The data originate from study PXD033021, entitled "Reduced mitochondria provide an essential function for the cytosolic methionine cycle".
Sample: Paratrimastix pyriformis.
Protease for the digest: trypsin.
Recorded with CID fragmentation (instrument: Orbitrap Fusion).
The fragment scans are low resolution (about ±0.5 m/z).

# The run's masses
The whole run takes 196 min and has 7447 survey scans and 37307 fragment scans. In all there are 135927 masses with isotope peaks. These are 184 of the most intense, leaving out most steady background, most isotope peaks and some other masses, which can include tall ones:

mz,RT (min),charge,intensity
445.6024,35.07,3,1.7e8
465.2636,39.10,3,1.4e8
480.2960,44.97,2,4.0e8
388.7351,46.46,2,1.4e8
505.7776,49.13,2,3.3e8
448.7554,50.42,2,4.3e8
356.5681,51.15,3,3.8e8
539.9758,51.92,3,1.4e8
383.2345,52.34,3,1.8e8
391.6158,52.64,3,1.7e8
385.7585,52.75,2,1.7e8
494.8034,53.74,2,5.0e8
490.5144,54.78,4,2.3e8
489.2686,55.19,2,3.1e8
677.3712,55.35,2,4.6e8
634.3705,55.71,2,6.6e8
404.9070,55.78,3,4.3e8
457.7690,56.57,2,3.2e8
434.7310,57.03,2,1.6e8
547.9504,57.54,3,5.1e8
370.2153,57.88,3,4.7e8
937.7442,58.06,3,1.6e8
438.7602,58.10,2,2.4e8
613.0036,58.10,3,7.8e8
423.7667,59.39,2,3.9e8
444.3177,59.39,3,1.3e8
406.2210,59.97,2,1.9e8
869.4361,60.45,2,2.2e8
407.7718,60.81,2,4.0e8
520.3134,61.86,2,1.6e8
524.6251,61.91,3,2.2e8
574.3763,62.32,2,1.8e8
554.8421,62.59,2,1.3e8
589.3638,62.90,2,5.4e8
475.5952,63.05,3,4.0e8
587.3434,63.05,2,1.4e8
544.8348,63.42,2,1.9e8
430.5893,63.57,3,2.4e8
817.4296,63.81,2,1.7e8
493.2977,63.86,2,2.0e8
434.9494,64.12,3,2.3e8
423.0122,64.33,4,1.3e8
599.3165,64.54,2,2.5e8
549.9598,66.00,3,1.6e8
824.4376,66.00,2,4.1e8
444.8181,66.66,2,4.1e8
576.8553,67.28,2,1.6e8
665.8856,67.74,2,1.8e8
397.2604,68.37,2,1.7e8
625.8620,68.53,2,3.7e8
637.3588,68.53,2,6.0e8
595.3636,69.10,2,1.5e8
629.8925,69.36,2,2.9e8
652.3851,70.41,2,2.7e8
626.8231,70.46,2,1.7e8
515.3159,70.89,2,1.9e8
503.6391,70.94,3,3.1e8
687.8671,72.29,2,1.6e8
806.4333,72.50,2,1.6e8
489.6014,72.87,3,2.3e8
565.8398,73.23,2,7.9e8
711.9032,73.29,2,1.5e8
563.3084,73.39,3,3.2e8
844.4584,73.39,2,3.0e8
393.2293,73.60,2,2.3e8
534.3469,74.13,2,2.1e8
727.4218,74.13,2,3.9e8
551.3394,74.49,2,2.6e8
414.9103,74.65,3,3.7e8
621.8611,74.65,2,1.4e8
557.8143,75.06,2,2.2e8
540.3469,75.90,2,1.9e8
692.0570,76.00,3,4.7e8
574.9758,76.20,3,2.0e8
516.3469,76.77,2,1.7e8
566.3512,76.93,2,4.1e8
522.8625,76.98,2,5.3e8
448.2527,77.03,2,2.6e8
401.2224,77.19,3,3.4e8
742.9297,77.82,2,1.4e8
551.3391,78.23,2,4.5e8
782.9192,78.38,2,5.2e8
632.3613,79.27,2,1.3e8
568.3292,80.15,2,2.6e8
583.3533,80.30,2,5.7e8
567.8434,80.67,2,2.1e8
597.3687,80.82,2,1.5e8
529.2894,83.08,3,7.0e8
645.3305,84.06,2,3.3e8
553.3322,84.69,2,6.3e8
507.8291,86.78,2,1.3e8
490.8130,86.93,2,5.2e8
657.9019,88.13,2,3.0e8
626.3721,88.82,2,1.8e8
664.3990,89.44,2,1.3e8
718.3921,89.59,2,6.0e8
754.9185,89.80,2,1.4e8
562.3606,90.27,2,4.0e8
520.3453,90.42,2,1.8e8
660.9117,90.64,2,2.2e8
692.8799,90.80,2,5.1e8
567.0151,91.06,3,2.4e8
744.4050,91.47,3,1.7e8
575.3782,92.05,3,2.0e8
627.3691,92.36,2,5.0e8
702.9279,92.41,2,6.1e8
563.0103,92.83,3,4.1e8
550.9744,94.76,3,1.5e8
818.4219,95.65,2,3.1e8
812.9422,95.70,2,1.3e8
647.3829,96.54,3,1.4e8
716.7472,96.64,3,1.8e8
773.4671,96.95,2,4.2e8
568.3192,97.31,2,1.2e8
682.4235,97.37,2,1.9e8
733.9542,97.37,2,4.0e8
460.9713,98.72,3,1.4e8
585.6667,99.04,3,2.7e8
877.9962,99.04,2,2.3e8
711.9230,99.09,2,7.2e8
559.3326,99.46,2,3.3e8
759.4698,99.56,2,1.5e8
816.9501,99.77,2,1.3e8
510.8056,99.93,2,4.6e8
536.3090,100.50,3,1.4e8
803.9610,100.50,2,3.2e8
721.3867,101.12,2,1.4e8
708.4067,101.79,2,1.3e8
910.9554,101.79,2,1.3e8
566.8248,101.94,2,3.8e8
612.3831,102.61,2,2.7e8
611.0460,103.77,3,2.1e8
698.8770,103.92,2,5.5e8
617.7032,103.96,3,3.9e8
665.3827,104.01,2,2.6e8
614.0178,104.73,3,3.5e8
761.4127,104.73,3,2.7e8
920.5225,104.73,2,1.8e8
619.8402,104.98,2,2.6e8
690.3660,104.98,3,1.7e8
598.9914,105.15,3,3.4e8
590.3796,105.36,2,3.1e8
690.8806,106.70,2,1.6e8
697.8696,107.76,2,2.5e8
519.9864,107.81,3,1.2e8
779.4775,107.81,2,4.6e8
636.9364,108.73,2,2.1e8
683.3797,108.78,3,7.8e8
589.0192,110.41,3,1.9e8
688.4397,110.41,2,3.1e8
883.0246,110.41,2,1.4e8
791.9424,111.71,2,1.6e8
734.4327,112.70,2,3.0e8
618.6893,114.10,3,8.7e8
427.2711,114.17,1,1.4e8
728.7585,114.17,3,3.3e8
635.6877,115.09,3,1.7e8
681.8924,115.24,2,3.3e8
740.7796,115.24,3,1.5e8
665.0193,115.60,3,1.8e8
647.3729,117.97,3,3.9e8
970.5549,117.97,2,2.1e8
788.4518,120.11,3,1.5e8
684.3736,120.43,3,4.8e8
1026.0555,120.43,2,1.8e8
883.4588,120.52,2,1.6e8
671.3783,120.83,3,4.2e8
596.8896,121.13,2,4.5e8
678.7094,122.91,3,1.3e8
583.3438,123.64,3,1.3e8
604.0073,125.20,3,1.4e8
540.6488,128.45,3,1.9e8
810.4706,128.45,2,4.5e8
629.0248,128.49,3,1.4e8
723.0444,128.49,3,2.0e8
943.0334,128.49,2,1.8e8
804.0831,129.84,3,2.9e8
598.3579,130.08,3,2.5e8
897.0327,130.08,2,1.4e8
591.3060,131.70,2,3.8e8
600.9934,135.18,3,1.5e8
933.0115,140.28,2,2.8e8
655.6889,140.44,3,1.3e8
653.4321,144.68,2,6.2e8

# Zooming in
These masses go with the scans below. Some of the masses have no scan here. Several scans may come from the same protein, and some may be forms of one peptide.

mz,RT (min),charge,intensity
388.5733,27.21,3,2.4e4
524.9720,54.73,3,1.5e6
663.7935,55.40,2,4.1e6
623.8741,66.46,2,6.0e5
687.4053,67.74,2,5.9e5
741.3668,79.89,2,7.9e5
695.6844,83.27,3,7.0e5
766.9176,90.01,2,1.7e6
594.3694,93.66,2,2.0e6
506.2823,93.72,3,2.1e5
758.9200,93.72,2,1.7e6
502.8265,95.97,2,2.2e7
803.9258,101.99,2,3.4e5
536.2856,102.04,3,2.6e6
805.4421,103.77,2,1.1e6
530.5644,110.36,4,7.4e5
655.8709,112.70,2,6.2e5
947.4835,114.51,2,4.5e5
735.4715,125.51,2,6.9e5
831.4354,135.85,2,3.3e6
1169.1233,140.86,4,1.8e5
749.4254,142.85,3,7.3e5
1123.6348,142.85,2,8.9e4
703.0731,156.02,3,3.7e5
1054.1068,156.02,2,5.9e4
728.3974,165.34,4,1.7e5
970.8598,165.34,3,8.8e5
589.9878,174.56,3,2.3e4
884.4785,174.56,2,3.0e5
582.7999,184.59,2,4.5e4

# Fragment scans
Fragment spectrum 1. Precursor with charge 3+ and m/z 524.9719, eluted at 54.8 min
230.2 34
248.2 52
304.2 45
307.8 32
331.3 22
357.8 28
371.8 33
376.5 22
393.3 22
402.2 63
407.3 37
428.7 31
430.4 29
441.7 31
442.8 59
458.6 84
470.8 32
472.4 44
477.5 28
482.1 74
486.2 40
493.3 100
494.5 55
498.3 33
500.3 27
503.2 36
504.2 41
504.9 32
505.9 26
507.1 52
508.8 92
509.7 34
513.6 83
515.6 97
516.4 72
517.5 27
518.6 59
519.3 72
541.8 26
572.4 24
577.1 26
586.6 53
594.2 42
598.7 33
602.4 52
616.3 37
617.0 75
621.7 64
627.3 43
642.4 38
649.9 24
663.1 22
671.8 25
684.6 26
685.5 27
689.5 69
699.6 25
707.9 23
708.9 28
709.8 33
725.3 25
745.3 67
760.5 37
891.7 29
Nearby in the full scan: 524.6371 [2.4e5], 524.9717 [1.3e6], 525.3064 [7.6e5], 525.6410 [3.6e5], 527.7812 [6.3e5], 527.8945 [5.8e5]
Identified fragments: 515.6 (y5+), 519.3 (precursor-H2O+++), 689.5 (y7+), 402.2 (y4+), 442.8 (b7++), 586.6 (b10++ or a3+), 602.4 (y6+), 486.2 (b8++), 760.5 (y8+), 307.8 (b3++), 477.5 (b8-H2O++), 671.8 (b12++), 331.3 (y3+)
Putative IDs: {"[TMT6plex]-RVEGAAASSIAVGR": "secure, 99%"}
Protein: Uncharacterized protein (PAPYR_4159, A0ABQ8UP12)

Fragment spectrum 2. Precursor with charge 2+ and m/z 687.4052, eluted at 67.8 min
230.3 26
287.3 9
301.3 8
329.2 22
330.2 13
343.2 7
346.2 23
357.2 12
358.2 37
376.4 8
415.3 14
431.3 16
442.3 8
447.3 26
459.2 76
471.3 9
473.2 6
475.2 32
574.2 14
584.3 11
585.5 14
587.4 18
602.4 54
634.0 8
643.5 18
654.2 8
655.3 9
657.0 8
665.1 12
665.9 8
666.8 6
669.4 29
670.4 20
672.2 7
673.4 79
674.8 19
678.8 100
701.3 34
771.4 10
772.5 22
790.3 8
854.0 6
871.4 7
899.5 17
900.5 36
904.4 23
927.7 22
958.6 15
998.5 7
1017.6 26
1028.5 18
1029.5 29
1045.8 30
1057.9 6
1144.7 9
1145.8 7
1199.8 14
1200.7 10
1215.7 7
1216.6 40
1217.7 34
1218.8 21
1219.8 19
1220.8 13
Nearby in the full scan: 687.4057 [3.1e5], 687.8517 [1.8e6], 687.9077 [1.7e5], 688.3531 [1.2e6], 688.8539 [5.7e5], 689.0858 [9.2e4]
Identified fragments: 678.8 (precursor-H2O++), 673.4 (y4+), 602.4 (b4+), 358.2 (y1-H2O+), 701.3 (b5+), 447.3 (y2+), 329.2 (b1+), 772.5 (y5+), 1028.5 (y8-NH3+), 899.5 (a7+), 958.6 (y7+), 584.3 (b4-H2O+), 301.3 (a1+), 376.4 (y1+), 998.5 (b8+), 473.2 (b3+)
Putative IDs: {"[TMT6plex]-VSGEVPEAK[TMT6plex]": "probable, 95%"}
Protein: Flagellar associated protein (PAPYR_9293, A0ABQ8U8Q7)

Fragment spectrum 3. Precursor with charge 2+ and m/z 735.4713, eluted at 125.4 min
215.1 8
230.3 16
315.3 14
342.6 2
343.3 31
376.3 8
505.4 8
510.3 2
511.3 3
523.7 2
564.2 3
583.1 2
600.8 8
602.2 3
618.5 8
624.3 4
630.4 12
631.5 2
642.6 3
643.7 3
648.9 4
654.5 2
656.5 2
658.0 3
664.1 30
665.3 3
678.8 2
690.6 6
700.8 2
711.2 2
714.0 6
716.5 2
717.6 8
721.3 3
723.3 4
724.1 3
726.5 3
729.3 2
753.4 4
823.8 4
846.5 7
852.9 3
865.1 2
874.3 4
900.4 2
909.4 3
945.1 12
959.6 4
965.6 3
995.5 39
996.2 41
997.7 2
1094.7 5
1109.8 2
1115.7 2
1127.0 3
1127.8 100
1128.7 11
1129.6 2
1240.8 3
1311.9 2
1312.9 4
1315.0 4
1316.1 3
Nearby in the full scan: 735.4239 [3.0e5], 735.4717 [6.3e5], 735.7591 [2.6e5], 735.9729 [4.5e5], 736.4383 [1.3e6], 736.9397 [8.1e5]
Identified fragments: 1127.8 (y8+), 343.3 (b1+), 315.3 (a1+), 1128.7 (y8+ M+1), 376.3 (y1+), 505.4 (y2+), 717.6 (y4+), 618.5 (y3+), 846.5 (y5+), 1094.7 (b8+), 753.4 (b5+), 959.6 (y6+), 965.6 (b7+), 511.3 (b3+), 726.5 (precursor-H2O++), 1109.8 (y8-H2O+)
Putative IDs: {"[TMT6plex]-IPAIEVLEK[TMT6plex]": "secure, 99%"}
Protein: Flagellar associated protein (PAPYR_9293, A0ABQ8U8Q7)

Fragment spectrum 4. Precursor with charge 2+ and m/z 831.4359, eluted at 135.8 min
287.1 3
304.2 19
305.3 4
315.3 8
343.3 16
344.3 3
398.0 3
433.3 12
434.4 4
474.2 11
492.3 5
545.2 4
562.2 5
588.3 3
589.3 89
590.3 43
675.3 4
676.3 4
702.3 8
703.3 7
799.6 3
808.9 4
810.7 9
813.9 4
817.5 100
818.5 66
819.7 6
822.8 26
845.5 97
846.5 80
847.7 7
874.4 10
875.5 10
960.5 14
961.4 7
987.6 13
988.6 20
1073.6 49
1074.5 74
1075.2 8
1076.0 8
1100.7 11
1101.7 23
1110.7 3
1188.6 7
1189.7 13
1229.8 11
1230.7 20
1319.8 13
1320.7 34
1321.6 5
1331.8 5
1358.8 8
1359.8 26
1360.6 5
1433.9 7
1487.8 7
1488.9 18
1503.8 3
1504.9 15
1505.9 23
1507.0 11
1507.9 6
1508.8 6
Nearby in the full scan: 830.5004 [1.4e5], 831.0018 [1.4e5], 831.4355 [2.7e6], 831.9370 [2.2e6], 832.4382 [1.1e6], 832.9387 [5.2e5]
Identified fragments: 817.5 (b5+), 845.5 (y7+), 589.3 (b3+), 818.5 (b5+ M+1), 1073.6 (y9+), 590.3 (b3+ M+1), 304.2 (y2+), 343.3 (b1+), 960.5 (y8+), 987.6 (b7+), 1319.8 (y11+), 433.3 (y3+), 474.2 (b2+), 1229.8 (b9+), 1100.7 (b8+), 874.4 (b6+), 702.3 (b4+), 315.3 (a1+), 1358.8 (b10+), 961.4 (y8+ M+1), 1487.8 (b11+), 1188.6 (y10+), 562.2 (y4+), 675.3 (y5+), 434.4 (y3+ M+1), 545.2 (y4-NH3+), 287.1 (y2-NH3+)
Putative IDs: {"[TMT6plex]-IMDLDGLIEEER": "secure, 99%"}
Protein: SH3 domain protein (PAPYR_4207, A0ABQ8UST8)

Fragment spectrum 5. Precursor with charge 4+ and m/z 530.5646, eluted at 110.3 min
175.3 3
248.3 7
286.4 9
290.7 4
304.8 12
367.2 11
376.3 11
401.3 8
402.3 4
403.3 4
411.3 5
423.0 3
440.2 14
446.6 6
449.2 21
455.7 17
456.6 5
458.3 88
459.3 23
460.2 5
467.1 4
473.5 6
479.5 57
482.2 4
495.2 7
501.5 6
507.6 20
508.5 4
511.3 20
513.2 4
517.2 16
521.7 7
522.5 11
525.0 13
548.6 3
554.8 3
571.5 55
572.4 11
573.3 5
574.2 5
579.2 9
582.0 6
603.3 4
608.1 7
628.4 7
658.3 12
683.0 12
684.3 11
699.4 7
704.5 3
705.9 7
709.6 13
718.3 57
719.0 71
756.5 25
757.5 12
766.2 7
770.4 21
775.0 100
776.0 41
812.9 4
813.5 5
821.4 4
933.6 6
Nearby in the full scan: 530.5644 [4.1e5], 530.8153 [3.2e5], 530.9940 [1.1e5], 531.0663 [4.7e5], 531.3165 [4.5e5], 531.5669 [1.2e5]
Identified fragments: 775.0 (b11++), 458.3 (y4+), 479.5 (b10+++), 718.3 (b10++), 571.5 (y5+ or y10++), 756.5 (y13++), 459.3 (y4+ M+1), 455.7 (b9+++), 517.2 (b11+++), 709.6 (b4+ or b10-H2O++), 304.8 (b3++), 683.0 (b9++), 684.3 (y6+), 367.2 (b1+), 286.4 (y5++), 401.3 (y3+), 495.2 (b2+), 705.9 (y12++), 812.9 (y14++), 175.3 (y1+)
Putative IDs: {"[TMT6plex]-HQLTLRPEC[Carbamidomethyl]ALIGLLR": "secure, 99%"}
Protein: Uncharacterized protein (PAPYR_4159, A0ABQ8UP12)

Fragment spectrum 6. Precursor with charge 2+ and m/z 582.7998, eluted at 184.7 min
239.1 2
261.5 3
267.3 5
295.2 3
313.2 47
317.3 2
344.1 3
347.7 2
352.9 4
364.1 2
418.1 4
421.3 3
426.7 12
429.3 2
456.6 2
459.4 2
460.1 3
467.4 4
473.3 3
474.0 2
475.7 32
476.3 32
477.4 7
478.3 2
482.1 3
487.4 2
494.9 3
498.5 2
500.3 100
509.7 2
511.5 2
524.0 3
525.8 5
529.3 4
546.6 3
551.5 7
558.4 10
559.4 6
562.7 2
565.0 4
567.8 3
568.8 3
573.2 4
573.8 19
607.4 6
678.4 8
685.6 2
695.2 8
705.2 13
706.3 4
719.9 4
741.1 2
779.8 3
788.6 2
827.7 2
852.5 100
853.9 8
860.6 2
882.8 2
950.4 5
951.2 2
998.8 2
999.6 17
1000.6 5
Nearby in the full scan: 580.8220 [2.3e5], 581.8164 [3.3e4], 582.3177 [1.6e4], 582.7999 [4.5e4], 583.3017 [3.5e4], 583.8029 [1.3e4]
Identified fragments: 852.5 (b5+), 313.2 (y2+), 573.8 (precursor-H2O++), 999.6 (b6+), 705.2 (b4+), 558.4 (b3+), 607.4 (y4+), 1000.6 (b6+ M+1), 295.2 (y2-H2O+), 344.1 (b1+)
Putative IDs: {"[TMT6plex]-NDVFFFF": "secure, 99%"}
Protein: Flagellar associated protein (PAPYR_9293, A0ABQ8U8Q7)

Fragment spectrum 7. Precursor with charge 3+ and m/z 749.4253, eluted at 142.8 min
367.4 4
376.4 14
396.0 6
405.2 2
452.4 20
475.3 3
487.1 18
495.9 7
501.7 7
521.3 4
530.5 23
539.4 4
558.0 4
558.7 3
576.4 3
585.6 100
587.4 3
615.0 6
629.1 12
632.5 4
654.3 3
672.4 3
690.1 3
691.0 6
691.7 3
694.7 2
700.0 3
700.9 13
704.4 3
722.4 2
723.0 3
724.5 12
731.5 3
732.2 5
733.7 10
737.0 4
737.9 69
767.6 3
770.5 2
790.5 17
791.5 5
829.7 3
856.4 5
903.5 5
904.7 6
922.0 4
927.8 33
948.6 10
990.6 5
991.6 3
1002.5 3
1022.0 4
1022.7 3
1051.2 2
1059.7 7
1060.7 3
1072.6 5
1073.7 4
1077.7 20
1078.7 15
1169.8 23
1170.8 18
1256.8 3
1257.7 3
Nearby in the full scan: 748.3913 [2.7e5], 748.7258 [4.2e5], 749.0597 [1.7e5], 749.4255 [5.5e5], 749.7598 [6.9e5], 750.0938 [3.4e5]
Identified fragments: 585.6 (y11++), 1169.8 (y11+), 452.4 (b7++), 1077.7 (b9+), 1170.8 (y11+ M+1), 790.5 (b6+), 1078.7 (b9+ M+1), 629.1 (y12++), 733.7 (b5+), 1059.7 (b9-H2O+), 904.7 (y8+), 1072.6 (y10+), 791.5 (b6+ M+1), 990.6 (b8+), 903.5 (b7+), 1073.7 (y10+ M+1), 1060.7 (b9-H2O+ M+1), 991.6 (b8+ M+1), 829.7 (b15++), 1256.8 (y12+), 405.2 (y3+)
Putative IDs: {"[TMT6plex]-TAALFGLSSPPATITALETR": "probable, 90%"}
Protein: Uncharacterized protein (PAPYR_1752, A0ABQ8UR89)

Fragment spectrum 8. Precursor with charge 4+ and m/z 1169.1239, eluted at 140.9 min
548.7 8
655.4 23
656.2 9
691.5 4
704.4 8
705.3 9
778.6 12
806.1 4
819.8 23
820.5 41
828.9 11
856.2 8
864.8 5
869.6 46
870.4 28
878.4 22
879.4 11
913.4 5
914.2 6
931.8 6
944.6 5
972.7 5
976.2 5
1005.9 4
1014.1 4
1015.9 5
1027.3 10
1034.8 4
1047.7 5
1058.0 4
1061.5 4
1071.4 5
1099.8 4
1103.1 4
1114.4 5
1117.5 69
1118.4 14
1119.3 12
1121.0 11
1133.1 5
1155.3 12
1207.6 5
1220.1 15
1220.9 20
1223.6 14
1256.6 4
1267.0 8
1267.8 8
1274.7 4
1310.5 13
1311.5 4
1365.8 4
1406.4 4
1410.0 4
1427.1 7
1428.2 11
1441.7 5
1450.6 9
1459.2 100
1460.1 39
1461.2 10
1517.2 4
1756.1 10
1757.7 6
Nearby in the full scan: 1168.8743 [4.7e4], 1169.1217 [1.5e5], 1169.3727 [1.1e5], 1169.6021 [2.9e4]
Identified fragments: 1459.2 (y27++), 1117.5 (y20++), 869.6 (b11-H2O++), 655.4 (b7++), 878.4 (b11++), 1220.1 (b18++), 1223.6 (y22++), 1310.5 (y24++), 778.6 (b9++), 828.9 (b10++), 1027.3 (b14++), 1756.1 (b11+), 705.3 (b8++), 1267.0 (y23++), 944.6 (y8+), 1365.8 (y25-H2O++)
Putative IDs: {"[TMT6plex]-K[TMT6plex]EYTDVDVFTVPAESSVLPPGVTLNTEHQDLITPVM[Oxidation]VR as its M+2 isotope": "favoured, 80%", "[TMT6plex]-K[TMT6plex]EYTDVDVFTVPAESSVLPPGVTLN[Deamidated]TEHQDLITPVM[Oxidation]VR as its M+1 isotope": "outside chance, 10%", "something else": "outside chance, 10%"}
Protein: Coiled-coil domain-containing protein 47 (PAPYR_8039, A0ABQ8UEV3)

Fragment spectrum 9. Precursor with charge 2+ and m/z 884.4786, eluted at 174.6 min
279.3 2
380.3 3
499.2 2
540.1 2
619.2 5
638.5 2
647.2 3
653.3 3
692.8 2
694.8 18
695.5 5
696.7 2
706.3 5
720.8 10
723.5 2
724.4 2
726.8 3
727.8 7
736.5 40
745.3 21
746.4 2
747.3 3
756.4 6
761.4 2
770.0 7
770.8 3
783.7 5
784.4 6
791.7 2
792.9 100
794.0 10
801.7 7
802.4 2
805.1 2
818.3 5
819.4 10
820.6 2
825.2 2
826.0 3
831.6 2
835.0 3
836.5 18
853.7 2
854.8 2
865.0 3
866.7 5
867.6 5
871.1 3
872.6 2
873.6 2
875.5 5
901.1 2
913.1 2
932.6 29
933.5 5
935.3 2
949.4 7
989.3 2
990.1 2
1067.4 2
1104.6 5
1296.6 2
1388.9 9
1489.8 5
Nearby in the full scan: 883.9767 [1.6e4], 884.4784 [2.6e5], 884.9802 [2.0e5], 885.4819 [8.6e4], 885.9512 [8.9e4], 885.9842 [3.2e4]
Identified fragments: 932.6 (b6+), 836.5 (y8+), 819.4 (b5+), 1388.9 (b11+), 949.4 (y9+), 875.5 (precursor-H2O++), 1104.6 (b8+), 706.3 (b4+), 933.5 (b6+ M+1), 1489.8 (b12+), 619.2 (b3+), 818.3 (y8-H2O+), 380.3 (y3+), 647.2 (y6-NH3+), 761.4 (y7-H2O+), 820.6 (b5+ M+1)
Putative IDs: {"[TMT6plex]-QNFSLIGDGNLTLF": "secure, 99%"}
Protein: Coiled-coil domain-containing protein 47 (PAPYR_8039, A0ABQ8UEV3)

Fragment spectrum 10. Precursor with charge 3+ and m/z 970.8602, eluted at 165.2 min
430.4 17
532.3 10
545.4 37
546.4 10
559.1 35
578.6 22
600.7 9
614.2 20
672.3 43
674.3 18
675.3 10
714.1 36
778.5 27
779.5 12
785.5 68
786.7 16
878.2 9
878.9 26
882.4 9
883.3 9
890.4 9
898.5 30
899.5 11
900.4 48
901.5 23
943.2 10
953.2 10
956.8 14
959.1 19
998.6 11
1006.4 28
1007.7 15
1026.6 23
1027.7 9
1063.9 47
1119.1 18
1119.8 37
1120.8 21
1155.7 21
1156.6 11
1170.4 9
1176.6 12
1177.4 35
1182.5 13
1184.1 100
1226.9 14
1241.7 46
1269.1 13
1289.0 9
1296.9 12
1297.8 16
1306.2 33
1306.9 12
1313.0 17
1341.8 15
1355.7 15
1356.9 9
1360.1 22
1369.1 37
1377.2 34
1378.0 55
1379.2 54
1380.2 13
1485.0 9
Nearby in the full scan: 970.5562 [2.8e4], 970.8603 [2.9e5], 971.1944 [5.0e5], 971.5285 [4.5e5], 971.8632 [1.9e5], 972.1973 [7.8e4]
Identified fragments: 1184.1 (b19++), 785.5 (b5+), 900.4 (y8+), 1063.9 (y19++), 672.3 (b4+), 545.4 (y5+), 1369.1 (b23++), 714.1 (y13++), 898.5 (b6+), 778.5 (y14++), 878.9 (y16++), 1026.6 (b7+), 901.5 (y8+ M+1), 1155.7 (b8+), 674.3 (y6+), 1119.1 (b18++), 430.4 (b2+), 786.7 (b5+ M+1), 1355.7 (b10+), 1296.9 (y23-H2O++), 1176.6 (y21++), 998.6 (a7+ or y18-NH3++), 1156.6 (b8+ M+1), 899.5 (b6+ M+1), 943.2 (y17++), 546.4 (y5+ M+1), 675.3 (y6+ M+1), 1027.7 (b7+ M+1)
Putative IDs: {"[TMT6plex]-AEELLLQEAEELIGSRPEEGLSLR": "secure, 99%"}
Protein: Uncharacterized protein (PAPYR_113, A0ABQ8V1E3)

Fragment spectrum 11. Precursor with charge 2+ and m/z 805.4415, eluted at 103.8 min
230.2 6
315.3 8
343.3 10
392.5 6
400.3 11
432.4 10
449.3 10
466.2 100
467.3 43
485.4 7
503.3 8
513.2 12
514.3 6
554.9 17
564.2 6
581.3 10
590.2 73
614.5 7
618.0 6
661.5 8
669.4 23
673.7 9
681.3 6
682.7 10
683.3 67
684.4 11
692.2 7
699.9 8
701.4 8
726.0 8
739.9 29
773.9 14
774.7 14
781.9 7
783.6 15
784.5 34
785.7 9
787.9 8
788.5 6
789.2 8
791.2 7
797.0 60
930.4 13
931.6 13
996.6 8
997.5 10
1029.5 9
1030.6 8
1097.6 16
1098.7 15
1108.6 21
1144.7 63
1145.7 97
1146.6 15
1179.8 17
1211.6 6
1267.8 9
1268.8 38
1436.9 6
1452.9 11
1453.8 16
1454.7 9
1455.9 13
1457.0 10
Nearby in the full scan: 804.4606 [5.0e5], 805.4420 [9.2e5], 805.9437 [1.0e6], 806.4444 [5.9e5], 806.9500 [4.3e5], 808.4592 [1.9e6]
Identified fragments: 466.2 (y4+), 683.3 (b5-H2O+), 1144.7 (b9+), 467.3 (y4+ M+1), 784.5 (b6-H2O+), 1097.6 (y10+), 930.4 (b7+), 513.2 (b3+), 684.4 (b5-H2O+ M+1), 400.3 (b2+), 343.3 (b1+), 581.3 (y5+), 449.3 (y4-NH3+), 785.7 (b6-H2O+ M+1), 1267.8 (y12+), 1029.5 (b8+), 701.4 (b5+), 315.3 (a1+), 996.6 (y9+), 614.5 (b4+), 485.4 (a3+), 564.2 (y5-NH3+)
Putative IDs: {"[TMT6plex]-LGLTSTQVDFGSR": "secure, 99%"}
Protein: Flagellar associated protein (PAPYR_9293, A0ABQ8U8Q7)

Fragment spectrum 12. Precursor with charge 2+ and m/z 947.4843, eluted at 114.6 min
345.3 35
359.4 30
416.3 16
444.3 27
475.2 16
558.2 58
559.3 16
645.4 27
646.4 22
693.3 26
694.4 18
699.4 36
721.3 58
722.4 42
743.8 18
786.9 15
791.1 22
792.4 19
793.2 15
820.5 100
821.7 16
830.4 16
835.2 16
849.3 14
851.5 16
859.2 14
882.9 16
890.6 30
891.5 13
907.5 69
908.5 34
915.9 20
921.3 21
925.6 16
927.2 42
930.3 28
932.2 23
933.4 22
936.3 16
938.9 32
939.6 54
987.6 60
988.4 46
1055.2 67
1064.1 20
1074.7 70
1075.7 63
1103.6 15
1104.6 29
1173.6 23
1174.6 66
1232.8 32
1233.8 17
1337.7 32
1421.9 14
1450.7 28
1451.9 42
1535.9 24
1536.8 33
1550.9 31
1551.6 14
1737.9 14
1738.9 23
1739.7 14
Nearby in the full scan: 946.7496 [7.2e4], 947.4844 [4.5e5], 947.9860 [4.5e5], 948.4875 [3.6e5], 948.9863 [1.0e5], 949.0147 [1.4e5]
Identified fragments: 820.5 (b5+), 1074.7 (y10+), 907.5 (b6+), 987.6 (y9+), 721.3 (b4+), 558.2 (b3+), 988.4 (y9+ M+1), 345.3 (b1+), 908.5 (b6+ M+1), 938.9 (precursor-H2O++), 890.6 (y8+), 359.4 (y3+), 1450.7 (y13+), 444.3 (b2+), 1535.9 (b12+), 1173.6 (y11+), 792.4 (a5+), 416.3 (a2+), 559.3 (b3+ M+1), 821.7 (b5+ M+1), 1103.6 (b8+), 891.5 (y8+ M+1)
Putative IDs: {"[TMT6plex]-DVNYVSPVGMEDALR": "secure, 99%"}
Protein: Uncharacterized protein (PAPYR_1752, A0ABQ8UR89)

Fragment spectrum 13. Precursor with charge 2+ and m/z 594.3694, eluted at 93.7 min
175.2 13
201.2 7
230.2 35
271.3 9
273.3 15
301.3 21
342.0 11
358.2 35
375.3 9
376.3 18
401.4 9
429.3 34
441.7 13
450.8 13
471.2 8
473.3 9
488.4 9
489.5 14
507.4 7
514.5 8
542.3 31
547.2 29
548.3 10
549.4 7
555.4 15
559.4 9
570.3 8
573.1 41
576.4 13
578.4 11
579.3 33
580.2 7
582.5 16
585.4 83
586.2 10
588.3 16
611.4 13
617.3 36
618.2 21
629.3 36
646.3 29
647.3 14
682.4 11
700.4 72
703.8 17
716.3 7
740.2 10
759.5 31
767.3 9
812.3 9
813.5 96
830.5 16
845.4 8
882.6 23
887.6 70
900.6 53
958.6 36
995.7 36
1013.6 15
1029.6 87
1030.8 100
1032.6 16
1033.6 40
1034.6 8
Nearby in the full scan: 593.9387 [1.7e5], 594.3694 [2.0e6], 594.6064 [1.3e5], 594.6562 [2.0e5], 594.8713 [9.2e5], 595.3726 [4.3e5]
Identified fragments: 585.4 (precursor-H2O++), 700.4 (b5+), 900.6 (b7+), 358.2 (b1+), 429.3 (b2+), 759.5 (y7+), 542.3 (b3+), 646.3 (y6+), 882.6 (b7-H2O+), 830.5 (y8+), 1013.6 (b8+), 647.3 (y6+ M+1), 175.2 (y1+), 682.4 (b5-H2O+), 401.4 (y3+), 271.3 (y2-NH3+), 488.4 (y4+), 471.2 (y4-NH3+), 514.5 (a3+)
Putative IDs: {"[TMT6plex]-QALASSLLR": "probable, 90%"}
Protein: Ribosomal biogenesis protein LAS1L (PAPYR_1879, A0ABQ8URH3)

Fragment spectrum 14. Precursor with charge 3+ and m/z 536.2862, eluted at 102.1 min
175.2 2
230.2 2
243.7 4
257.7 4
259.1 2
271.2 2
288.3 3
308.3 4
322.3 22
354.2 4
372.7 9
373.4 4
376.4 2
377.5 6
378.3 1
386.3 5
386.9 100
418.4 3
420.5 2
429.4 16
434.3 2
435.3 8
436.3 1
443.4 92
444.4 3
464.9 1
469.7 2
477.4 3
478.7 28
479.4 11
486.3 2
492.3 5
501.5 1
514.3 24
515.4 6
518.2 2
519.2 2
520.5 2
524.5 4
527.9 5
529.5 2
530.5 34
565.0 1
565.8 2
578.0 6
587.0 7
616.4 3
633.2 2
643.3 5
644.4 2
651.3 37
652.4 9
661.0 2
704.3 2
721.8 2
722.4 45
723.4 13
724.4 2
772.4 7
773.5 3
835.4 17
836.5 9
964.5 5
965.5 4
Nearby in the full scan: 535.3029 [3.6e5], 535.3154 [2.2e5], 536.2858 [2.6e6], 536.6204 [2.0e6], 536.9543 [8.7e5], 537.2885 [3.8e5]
Identified fragments: 386.9 (b4++), 443.4 (b5++), 722.4 (y6+), 651.3 (y5+), 530.5 (precursor-H2O+++), 478.7 (b6++), 514.3 (b2+), 322.3 (b3++), 835.4 (y7+), 723.4 (y6+ M+1), 652.4 (y5+ M+1), 836.5 (y7+ M+1), 435.3 (y3+), 772.4 (b4+), 587.0 (b8++), 515.4 (b2+ M+1), 643.3 (b3+), 964.5 (y8+), 257.7 (b2++), 773.5 (b4+ M+1), 288.3 (y2+), 175.2 (y1+), 518.2 (y4-H2O+), 644.4 (b3+ M+1), 436.3 (y3+ M+1)
Putative IDs: {"[TMT6plex]-FHEELADTFLR": "secure, 99%"}
Protein: Translation initiation factor eIF2B subunit epsilon (PAPYR_7385, A0ABQ8UH58)

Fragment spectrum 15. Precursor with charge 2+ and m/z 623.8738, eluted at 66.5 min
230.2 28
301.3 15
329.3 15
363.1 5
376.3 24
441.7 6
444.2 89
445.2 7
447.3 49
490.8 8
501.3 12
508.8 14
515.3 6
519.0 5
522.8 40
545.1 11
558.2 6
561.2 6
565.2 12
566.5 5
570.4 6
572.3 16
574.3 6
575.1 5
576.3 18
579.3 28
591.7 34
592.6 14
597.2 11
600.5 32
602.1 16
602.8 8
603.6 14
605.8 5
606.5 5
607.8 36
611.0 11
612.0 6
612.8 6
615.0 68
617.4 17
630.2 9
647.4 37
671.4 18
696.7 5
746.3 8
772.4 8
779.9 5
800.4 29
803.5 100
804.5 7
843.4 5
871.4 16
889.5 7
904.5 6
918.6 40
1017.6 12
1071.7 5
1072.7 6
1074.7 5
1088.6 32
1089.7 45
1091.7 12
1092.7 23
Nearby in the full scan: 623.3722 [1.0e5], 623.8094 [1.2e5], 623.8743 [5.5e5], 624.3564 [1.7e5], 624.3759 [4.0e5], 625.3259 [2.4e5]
Identified fragments: 803.5 (y6+), 444.2 (b2+), 615.0 (precursor-H2O++), 447.3 (y2+), 918.6 (y7+), 647.4 (y4+), 600.5 (b4+), 800.4 (b6+), 376.3 (y1+), 671.4 (b5+), 576.3 (y3+), 572.3 (a4+), 871.4 (b7+), 329.3 (b1+), 301.3 (a1+), 501.3 (b3+), 445.2 (b2+ M+1), 804.5 (y6+ M+1)
Putative IDs: {"[TMT6plex]-VDGVAEAK[TMT6plex]": "secure, 99%"}
Protein: Coiled-coil domain-containing protein 47 (PAPYR_8039, A0ABQ8UEV3)

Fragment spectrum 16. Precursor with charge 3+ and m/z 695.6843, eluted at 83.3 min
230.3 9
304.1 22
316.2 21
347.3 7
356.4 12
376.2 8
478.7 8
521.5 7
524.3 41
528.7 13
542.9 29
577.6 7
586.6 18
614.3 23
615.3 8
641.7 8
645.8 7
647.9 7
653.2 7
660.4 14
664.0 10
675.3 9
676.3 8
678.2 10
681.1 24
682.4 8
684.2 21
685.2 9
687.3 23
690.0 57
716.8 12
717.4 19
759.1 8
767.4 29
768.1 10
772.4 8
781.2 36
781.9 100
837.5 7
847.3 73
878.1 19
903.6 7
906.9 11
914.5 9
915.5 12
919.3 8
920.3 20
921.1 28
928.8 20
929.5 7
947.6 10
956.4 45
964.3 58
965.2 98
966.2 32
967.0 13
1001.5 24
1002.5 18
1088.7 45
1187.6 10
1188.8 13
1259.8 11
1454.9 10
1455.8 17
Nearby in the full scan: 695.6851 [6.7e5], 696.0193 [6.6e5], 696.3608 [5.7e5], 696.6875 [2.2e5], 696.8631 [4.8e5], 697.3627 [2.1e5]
Identified fragments: 847.3 (b14++), 690.0 (precursor-H2O+++), 956.4 (b16++), 524.3 (y4+), 781.2 (b13++), 767.4 (y6+), 542.9 (b9++), 1001.5 (y8+), 614.3 (b4-NH3+), 316.2 (b4++), 920.3 (b15++), 878.1 (y16++), 586.6 (b10++), 1002.5 (y8+ M+1), 716.8 (b12++), 1187.6 (y10+), 1454.9 (y13+), 914.5 (y7+), 772.4 (b13-H2O++), 376.2 (y3-NH3+), 478.7 (b8++), 615.3 (b4-NH3+ M+1), 653.2 (y5+), 577.6 (b10-H2O++)
Putative IDs: {"[TMT6plex]-TGSRPVAGESFNEMFAR": "secure, 99%"}
Protein: SH3 domain protein (PAPYR_4207, A0ABQ8UST8)

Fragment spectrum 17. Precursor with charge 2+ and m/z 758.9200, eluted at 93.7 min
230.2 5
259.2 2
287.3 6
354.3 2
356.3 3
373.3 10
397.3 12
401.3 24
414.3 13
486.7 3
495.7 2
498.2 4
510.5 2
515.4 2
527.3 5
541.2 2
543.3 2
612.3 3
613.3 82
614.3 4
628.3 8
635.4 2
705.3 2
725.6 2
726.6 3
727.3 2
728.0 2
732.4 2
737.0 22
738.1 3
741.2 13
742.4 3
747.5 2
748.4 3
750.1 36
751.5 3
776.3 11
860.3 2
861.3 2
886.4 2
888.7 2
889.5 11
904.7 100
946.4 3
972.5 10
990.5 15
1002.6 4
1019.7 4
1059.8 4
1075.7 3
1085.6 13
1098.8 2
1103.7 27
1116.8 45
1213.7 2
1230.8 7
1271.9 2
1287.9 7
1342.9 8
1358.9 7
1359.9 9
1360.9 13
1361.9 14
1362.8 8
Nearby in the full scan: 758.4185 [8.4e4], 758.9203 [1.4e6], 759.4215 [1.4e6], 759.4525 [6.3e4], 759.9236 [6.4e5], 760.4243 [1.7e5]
Identified fragments: 904.7 (y8+), 613.3 (b4+), 1116.8 (y10+), 750.1 (precursor-H2O++), 1103.7 (b8+), 401.3 (b2+), 990.5 (b7+), 414.3 (y4+), 741.2 (y7+), 1085.6 (b8-H2O+), 397.3 (y4-NH3+), 889.5 (b6+), 776.3 (b5+), 373.3 (a2+), 972.5 (b7-H2O+), 628.3 (y6+), 1342.9 (b11+), 1230.8 (y11+), 287.3 (b1+), 527.3 (y5+), 614.3 (b4+ M+1), 1002.6 (y9-NH3+), 498.2 (b3+), 1019.7 (y9+), 1075.7 (a8+), 748.4 (a5+), 742.4 (y7+ M+1), 886.4 (y8-H2O+), 1098.8 (y10-H2O+), 1271.9 (b10+), 1213.7 (y11-NH3+), 259.2 (a1+)
Putative IDs: {"[TMT6plex]-GNPDYLTLPAAR": "secure, 99%"}
Protein: Uncharacterized protein (PAPYR_4159, A0ABQ8UP12)

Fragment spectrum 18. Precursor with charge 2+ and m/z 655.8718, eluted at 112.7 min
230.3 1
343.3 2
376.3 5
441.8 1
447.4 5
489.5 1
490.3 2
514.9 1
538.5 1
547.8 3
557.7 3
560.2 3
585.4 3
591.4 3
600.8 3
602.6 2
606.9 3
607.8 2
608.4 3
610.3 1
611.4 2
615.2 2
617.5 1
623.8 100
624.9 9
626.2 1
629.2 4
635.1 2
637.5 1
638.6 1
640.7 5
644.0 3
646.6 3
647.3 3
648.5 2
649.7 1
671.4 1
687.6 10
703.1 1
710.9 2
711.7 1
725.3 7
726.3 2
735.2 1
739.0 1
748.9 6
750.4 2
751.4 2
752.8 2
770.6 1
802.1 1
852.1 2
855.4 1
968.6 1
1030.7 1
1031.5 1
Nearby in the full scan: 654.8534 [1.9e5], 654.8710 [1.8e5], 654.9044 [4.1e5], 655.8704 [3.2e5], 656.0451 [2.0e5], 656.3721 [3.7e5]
Identified fragments: 585.4 (b3+)
Putative IDs: {"[TMT6plex]-LLEYLGAM[Oxidation]R": "favoured, 65%", "something else": "outside chance, 35%"}
Protein: Coiled-coil domain-containing protein 47 (PAPYR_8039, A0ABQ8UEV3), if the peptide is right

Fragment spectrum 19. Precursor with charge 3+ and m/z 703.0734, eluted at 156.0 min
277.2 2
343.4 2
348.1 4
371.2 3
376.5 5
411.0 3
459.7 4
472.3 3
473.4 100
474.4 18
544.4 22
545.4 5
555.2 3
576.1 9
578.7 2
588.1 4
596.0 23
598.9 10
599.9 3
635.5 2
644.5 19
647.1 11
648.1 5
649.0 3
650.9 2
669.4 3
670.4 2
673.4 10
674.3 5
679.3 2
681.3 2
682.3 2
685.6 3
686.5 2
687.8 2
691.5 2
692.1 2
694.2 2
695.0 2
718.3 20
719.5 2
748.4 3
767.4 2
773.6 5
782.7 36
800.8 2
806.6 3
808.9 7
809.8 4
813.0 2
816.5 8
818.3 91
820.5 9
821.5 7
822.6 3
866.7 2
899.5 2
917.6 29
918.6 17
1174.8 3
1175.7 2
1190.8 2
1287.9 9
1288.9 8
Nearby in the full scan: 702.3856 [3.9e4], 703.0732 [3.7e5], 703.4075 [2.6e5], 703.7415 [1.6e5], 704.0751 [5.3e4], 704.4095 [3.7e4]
Identified fragments: 473.4 (y2+), 818.3 (b12++), 782.7 (b11++), 917.6 (b6+), 596.0 (y8++), 544.4 (y3+), 718.3 (b10++), 644.5 (b9++), 474.4 (y2+ M+1), 918.6 (b6+ M+1), 673.4 (y4+), 820.5 (y5+), 1287.9 (b9+), 816.5 (b5+), 1288.9 (b9+ M+1), 808.9 (b12-H2O++), 545.4 (y3+ M+1), 773.6 (b11-H2O++), 674.3 (y4+ M+1), 411.0 (y5++), 669.4 (b4+)
Putative IDs: {"[TMT6plex]-LVLNFTPC[Carbamidomethyl]IFEAPK[TMT6plex]": "secure, 99%"}
Protein: Coiled-coil domain-containing protein 47 (PAPYR_8039, A0ABQ8UEV3)

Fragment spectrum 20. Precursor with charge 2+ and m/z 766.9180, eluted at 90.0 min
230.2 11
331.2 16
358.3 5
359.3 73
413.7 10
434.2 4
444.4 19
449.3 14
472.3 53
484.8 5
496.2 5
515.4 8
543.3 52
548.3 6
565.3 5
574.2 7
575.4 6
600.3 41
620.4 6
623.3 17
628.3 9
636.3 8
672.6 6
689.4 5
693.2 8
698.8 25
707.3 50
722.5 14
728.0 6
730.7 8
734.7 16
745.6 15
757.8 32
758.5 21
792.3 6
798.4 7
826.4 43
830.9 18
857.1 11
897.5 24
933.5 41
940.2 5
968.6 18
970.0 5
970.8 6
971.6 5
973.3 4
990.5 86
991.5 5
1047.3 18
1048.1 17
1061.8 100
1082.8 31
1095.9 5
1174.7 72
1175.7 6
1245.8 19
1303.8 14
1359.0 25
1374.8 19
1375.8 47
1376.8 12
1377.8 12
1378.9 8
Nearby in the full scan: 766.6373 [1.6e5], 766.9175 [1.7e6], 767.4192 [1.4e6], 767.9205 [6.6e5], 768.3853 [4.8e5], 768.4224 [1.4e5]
Identified fragments: 1061.8 (y10+), 990.5 (y9+), 359.3 (b1+), 1174.7 (y11+), 472.3 (b2+), 543.3 (b3+), 707.3 (y6+), 826.4 (b6+), 933.5 (y8+), 600.3 (b4+), 757.8 (precursor-H2O++), 1082.8 (b9+), 1359.0 (b11+), 897.5 (b7+), 1245.8 (b10+), 444.4 (a2+), 968.6 (b8+), 331.2 (a1+), 636.3 (y5+), 515.4 (a3+), 548.3 (y4-NH3+), 1175.7 (y11+ M+1), 991.5 (y9+ M+1), 689.4 (y6-H2O+), 565.3 (y4+), 434.2 (y3-NH3+)
Putative IDs: {"[TMT6plex]-EIAGPEAANYLR": "secure, 99%"}
Protein: SH3 domain protein (PAPYR_4207, A0ABQ8UST8)

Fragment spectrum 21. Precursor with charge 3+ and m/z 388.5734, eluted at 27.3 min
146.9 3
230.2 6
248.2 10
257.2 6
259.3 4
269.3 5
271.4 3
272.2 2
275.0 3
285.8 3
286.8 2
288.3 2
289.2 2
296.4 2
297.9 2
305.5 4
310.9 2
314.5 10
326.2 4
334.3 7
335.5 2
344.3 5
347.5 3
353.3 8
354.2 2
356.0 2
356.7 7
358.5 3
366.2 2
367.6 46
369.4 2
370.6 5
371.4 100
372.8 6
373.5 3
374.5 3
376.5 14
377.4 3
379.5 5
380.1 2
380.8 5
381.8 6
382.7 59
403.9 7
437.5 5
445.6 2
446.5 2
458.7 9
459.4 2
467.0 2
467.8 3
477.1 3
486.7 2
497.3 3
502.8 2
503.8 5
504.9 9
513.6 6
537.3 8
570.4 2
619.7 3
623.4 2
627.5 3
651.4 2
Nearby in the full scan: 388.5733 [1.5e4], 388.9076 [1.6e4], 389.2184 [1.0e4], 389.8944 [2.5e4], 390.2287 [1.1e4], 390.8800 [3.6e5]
Identified fragments: 376.5 (y1+), 314.5 (y4++), 513.6 (y2+), 377.4 (y1+ M+1), 627.5 (y4+), 570.4 (y3+), 651.4 (b5+)
Putative IDs: {"[TMT6plex]-GIHGGHK[TMT6plex]": "favoured, 75%", "something else": "outside chance, 25%"}
Protein: Translation initiation factor eIF2B subunit epsilon (PAPYR_7385, A0ABQ8UH58), if the peptide is right

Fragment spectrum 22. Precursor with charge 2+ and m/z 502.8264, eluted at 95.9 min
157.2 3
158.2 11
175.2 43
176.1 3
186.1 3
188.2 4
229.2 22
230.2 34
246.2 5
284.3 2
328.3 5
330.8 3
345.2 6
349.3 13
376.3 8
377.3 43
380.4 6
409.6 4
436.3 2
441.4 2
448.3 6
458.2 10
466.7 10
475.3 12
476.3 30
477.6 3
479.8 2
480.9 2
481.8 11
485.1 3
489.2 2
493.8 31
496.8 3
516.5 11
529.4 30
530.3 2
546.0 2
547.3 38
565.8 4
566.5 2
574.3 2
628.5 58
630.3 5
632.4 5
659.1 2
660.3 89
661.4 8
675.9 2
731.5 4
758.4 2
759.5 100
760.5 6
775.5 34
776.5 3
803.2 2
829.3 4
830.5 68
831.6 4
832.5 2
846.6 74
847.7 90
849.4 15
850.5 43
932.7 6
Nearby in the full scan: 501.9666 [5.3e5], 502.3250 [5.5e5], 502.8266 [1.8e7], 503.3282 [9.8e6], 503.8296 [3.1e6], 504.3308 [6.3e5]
Identified fragments: 759.5 (b5+), 660.3 (b4+), 830.5 (b6+), 628.5 (y6+), 175.2 (y1+), 377.3 (b1+), 547.3 (b3+), 493.8 (precursor-H2O++), 476.3 (b2+), 529.4 (y5+ or b3-H2O+), 229.2 (y2-NH3+), 349.3 (a1+), 158.2 (y1-NH3+), 458.2 (y4+ or b2-H2O+), 661.4 (b4+ M+1), 760.5 (b5+ M+1), 345.2 (y3+), 448.3 (a2+), 328.3 (y3-NH3+), 246.2 (y2+), 731.5 (a5+), 831.6 (b6+ M+1)
Putative IDs: {"[TMT6plex]-FVALVAR": "probable, 90%", "[TMT6plex]-FVAIVAR": "outside chance, 5%"}
Protein: Coiled-coil domain-containing protein 47 (PAPYR_8039, A0ABQ8UEV3)

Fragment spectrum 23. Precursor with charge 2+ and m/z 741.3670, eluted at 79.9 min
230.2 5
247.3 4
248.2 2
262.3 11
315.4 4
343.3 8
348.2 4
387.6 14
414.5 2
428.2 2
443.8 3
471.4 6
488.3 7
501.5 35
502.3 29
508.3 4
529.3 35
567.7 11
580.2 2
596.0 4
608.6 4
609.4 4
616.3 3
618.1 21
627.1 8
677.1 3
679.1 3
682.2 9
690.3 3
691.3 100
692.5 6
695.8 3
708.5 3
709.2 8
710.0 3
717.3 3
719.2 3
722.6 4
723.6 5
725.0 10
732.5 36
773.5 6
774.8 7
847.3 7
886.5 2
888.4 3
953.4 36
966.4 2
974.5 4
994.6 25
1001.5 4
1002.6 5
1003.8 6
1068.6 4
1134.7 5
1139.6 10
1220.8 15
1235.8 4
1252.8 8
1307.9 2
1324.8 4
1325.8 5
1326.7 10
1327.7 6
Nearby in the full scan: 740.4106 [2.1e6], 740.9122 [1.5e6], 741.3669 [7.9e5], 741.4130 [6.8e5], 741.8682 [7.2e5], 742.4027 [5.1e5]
Identified fragments: 953.4 (y8+), 732.5 (precursor-H2O++), 501.5 (a3+), 529.3 (b3+), 994.6 (b7+), 1220.8 (b9+), 262.3 (y2+), 1139.6 (y10+), 343.3 (b1+), 488.3 (y4+), 847.3 (b6+), 471.4 (y4-NH3+), 1068.6 (y9+), 315.4 (a1+), 616.3 (b4+), 1307.9 (b10+), 414.5 (b2+)
Putative IDs: {"[TMT6plex]-LADSC[Carbamidomethyl]AFPESR": "secure, 99%"}
Protein: Uncharacterized protein (PAPYR_1752, A0ABQ8UR89)

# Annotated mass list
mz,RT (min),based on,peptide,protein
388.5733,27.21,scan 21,[TMT6plex]-GIHGGHK[TMT6plex] (uncertain),"Translation initiation factor eIF2B subunit epsilon (A0ABQ8UH58), if the peptide is right"
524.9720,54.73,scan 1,[TMT6plex]-RVEGAAASSIAVGR,Uncharacterized protein (A0ABQ8UP12)
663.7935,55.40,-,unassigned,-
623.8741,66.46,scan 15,[TMT6plex]-VDGVAEAK[TMT6plex],Coiled-coil domain-containing protein 47 (A0ABQ8UEV3)
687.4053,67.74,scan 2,[TMT6plex]-VSGEVPEAK[TMT6plex],Flagellar associated protein (A0ABQ8U8Q7)
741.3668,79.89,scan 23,[TMT6plex]-LADSC[Carbamidomethyl]AFPESR,Uncharacterized protein (A0ABQ8UR89)
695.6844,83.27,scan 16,[TMT6plex]-TGSRPVAGESFNEMFAR,SH3 domain protein (A0ABQ8UST8)
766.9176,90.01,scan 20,[TMT6plex]-EIAGPEAANYLR,SH3 domain protein (A0ABQ8UST8)
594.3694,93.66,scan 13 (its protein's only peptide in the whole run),[TMT6plex]-QALASSLLR,Ribosomal biogenesis protein LAS1L (A0ABQ8URH3) (rests on one peptide)
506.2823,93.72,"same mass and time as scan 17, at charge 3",[TMT6plex]-GNPDYLTLPAAR,Uncharacterized protein (A0ABQ8UP12)
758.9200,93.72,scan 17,[TMT6plex]-GNPDYLTLPAAR,Uncharacterized protein (A0ABQ8UP12)
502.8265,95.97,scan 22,[TMT6plex]-FVALVAR,Coiled-coil domain-containing protein 47 (A0ABQ8UEV3)
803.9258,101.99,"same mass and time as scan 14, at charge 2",[TMT6plex]-FHEELADTFLR,Translation initiation factor eIF2B subunit epsilon (A0ABQ8UH58)
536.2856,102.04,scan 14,[TMT6plex]-FHEELADTFLR,Translation initiation factor eIF2B subunit epsilon (A0ABQ8UH58)
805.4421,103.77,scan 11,[TMT6plex]-LGLTSTQVDFGSR,Flagellar associated protein (A0ABQ8U8Q7)
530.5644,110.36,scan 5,[TMT6plex]-HQLTLRPEC[Carbamidomethyl]ALIGLLR,Uncharacterized protein (A0ABQ8UP12)
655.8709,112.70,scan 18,[TMT6plex]-LLEYLGAM[Oxidation]R (uncertain),"Coiled-coil domain-containing protein 47 (A0ABQ8UEV3), if the peptide is right"
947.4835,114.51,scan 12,[TMT6plex]-DVNYVSPVGMEDALR,Uncharacterized protein (A0ABQ8UR89)
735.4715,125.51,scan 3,[TMT6plex]-IPAIEVLEK[TMT6plex],Flagellar associated protein (A0ABQ8U8Q7)
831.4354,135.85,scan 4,[TMT6plex]-IMDLDGLIEEER,SH3 domain protein (A0ABQ8UST8)
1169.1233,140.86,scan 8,[TMT6plex]-K[TMT6plex]EYTDVDVFTVPAESSVLPPGVTLNTEHQDLITPVM[Oxidation]VR as its M+2 isotope (uncertain),Coiled-coil domain-containing protein 47 (A0ABQ8UEV3)
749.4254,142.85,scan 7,[TMT6plex]-TAALFGLSSPPATITALETR,Uncharacterized protein (A0ABQ8UR89)
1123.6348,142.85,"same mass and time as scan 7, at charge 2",[TMT6plex]-TAALFGLSSPPATITALETR,Uncharacterized protein (A0ABQ8UR89)
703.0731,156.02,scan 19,[TMT6plex]-LVLNFTPC[Carbamidomethyl]IFEAPK[TMT6plex],Coiled-coil domain-containing protein 47 (A0ABQ8UEV3)
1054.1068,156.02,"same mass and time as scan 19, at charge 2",[TMT6plex]-LVLNFTPC[Carbamidomethyl]IFEAPK[TMT6plex],Coiled-coil domain-containing protein 47 (A0ABQ8UEV3)
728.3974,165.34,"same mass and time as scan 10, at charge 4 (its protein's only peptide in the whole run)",[TMT6plex]-AEELLLQEAEELIGSRPEEGLSLR,Uncharacterized protein (A0ABQ8V1E3) (rests on one peptide)
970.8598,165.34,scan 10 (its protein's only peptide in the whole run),[TMT6plex]-AEELLLQEAEELIGSRPEEGLSLR,Uncharacterized protein (A0ABQ8V1E3) (rests on one peptide)
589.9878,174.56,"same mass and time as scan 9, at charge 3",[TMT6plex]-QNFSLIGDGNLTLF,Coiled-coil domain-containing protein 47 (A0ABQ8UEV3)
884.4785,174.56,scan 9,[TMT6plex]-QNFSLIGDGNLTLF,Coiled-coil domain-containing protein 47 (A0ABQ8UEV3)
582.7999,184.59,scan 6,[TMT6plex]-NDVFFFF,Flagellar associated protein (A0ABQ8U8Q7)

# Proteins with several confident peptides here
- Scans 1, 5 and 17: 3 peptides of Uncharacterized protein (PAPYR_4159, A0ABQ8UP12). These scans cover residues 180-191, 332-347 and 503-516 of its 762 residues.
- Scans 2, 3, 6 and 11: 4 peptides of Flagellar associated protein (PAPYR_9293, A0ABQ8U8Q7). These scans cover residues 106-114, 145-151, 211-219 and 546-558 of its 921 residues.
- Scans 4, 16 and 20: 3 peptides of SH3 domain protein (PAPYR_4207, A0ABQ8UST8). These scans cover residues 63-74, 186-202 and 246-257 of its 295 residues.
- Scans 7, 12 and 23: 3 peptides of Uncharacterized protein (PAPYR_1752, A0ABQ8UR89). These scans cover residues 158-168, 337-351 and 360-379 of its 429 residues.
- Scans 8, 9, 15, 19 and 22: 5 peptides of Coiled-coil domain-containing protein 47 (PAPYR_8039, A0ABQ8UEV3). These scans cover residues 85-98, 158-164, 174-211, 266-279 and 356-363 of its 444 residues. Scan 18 may belong here too.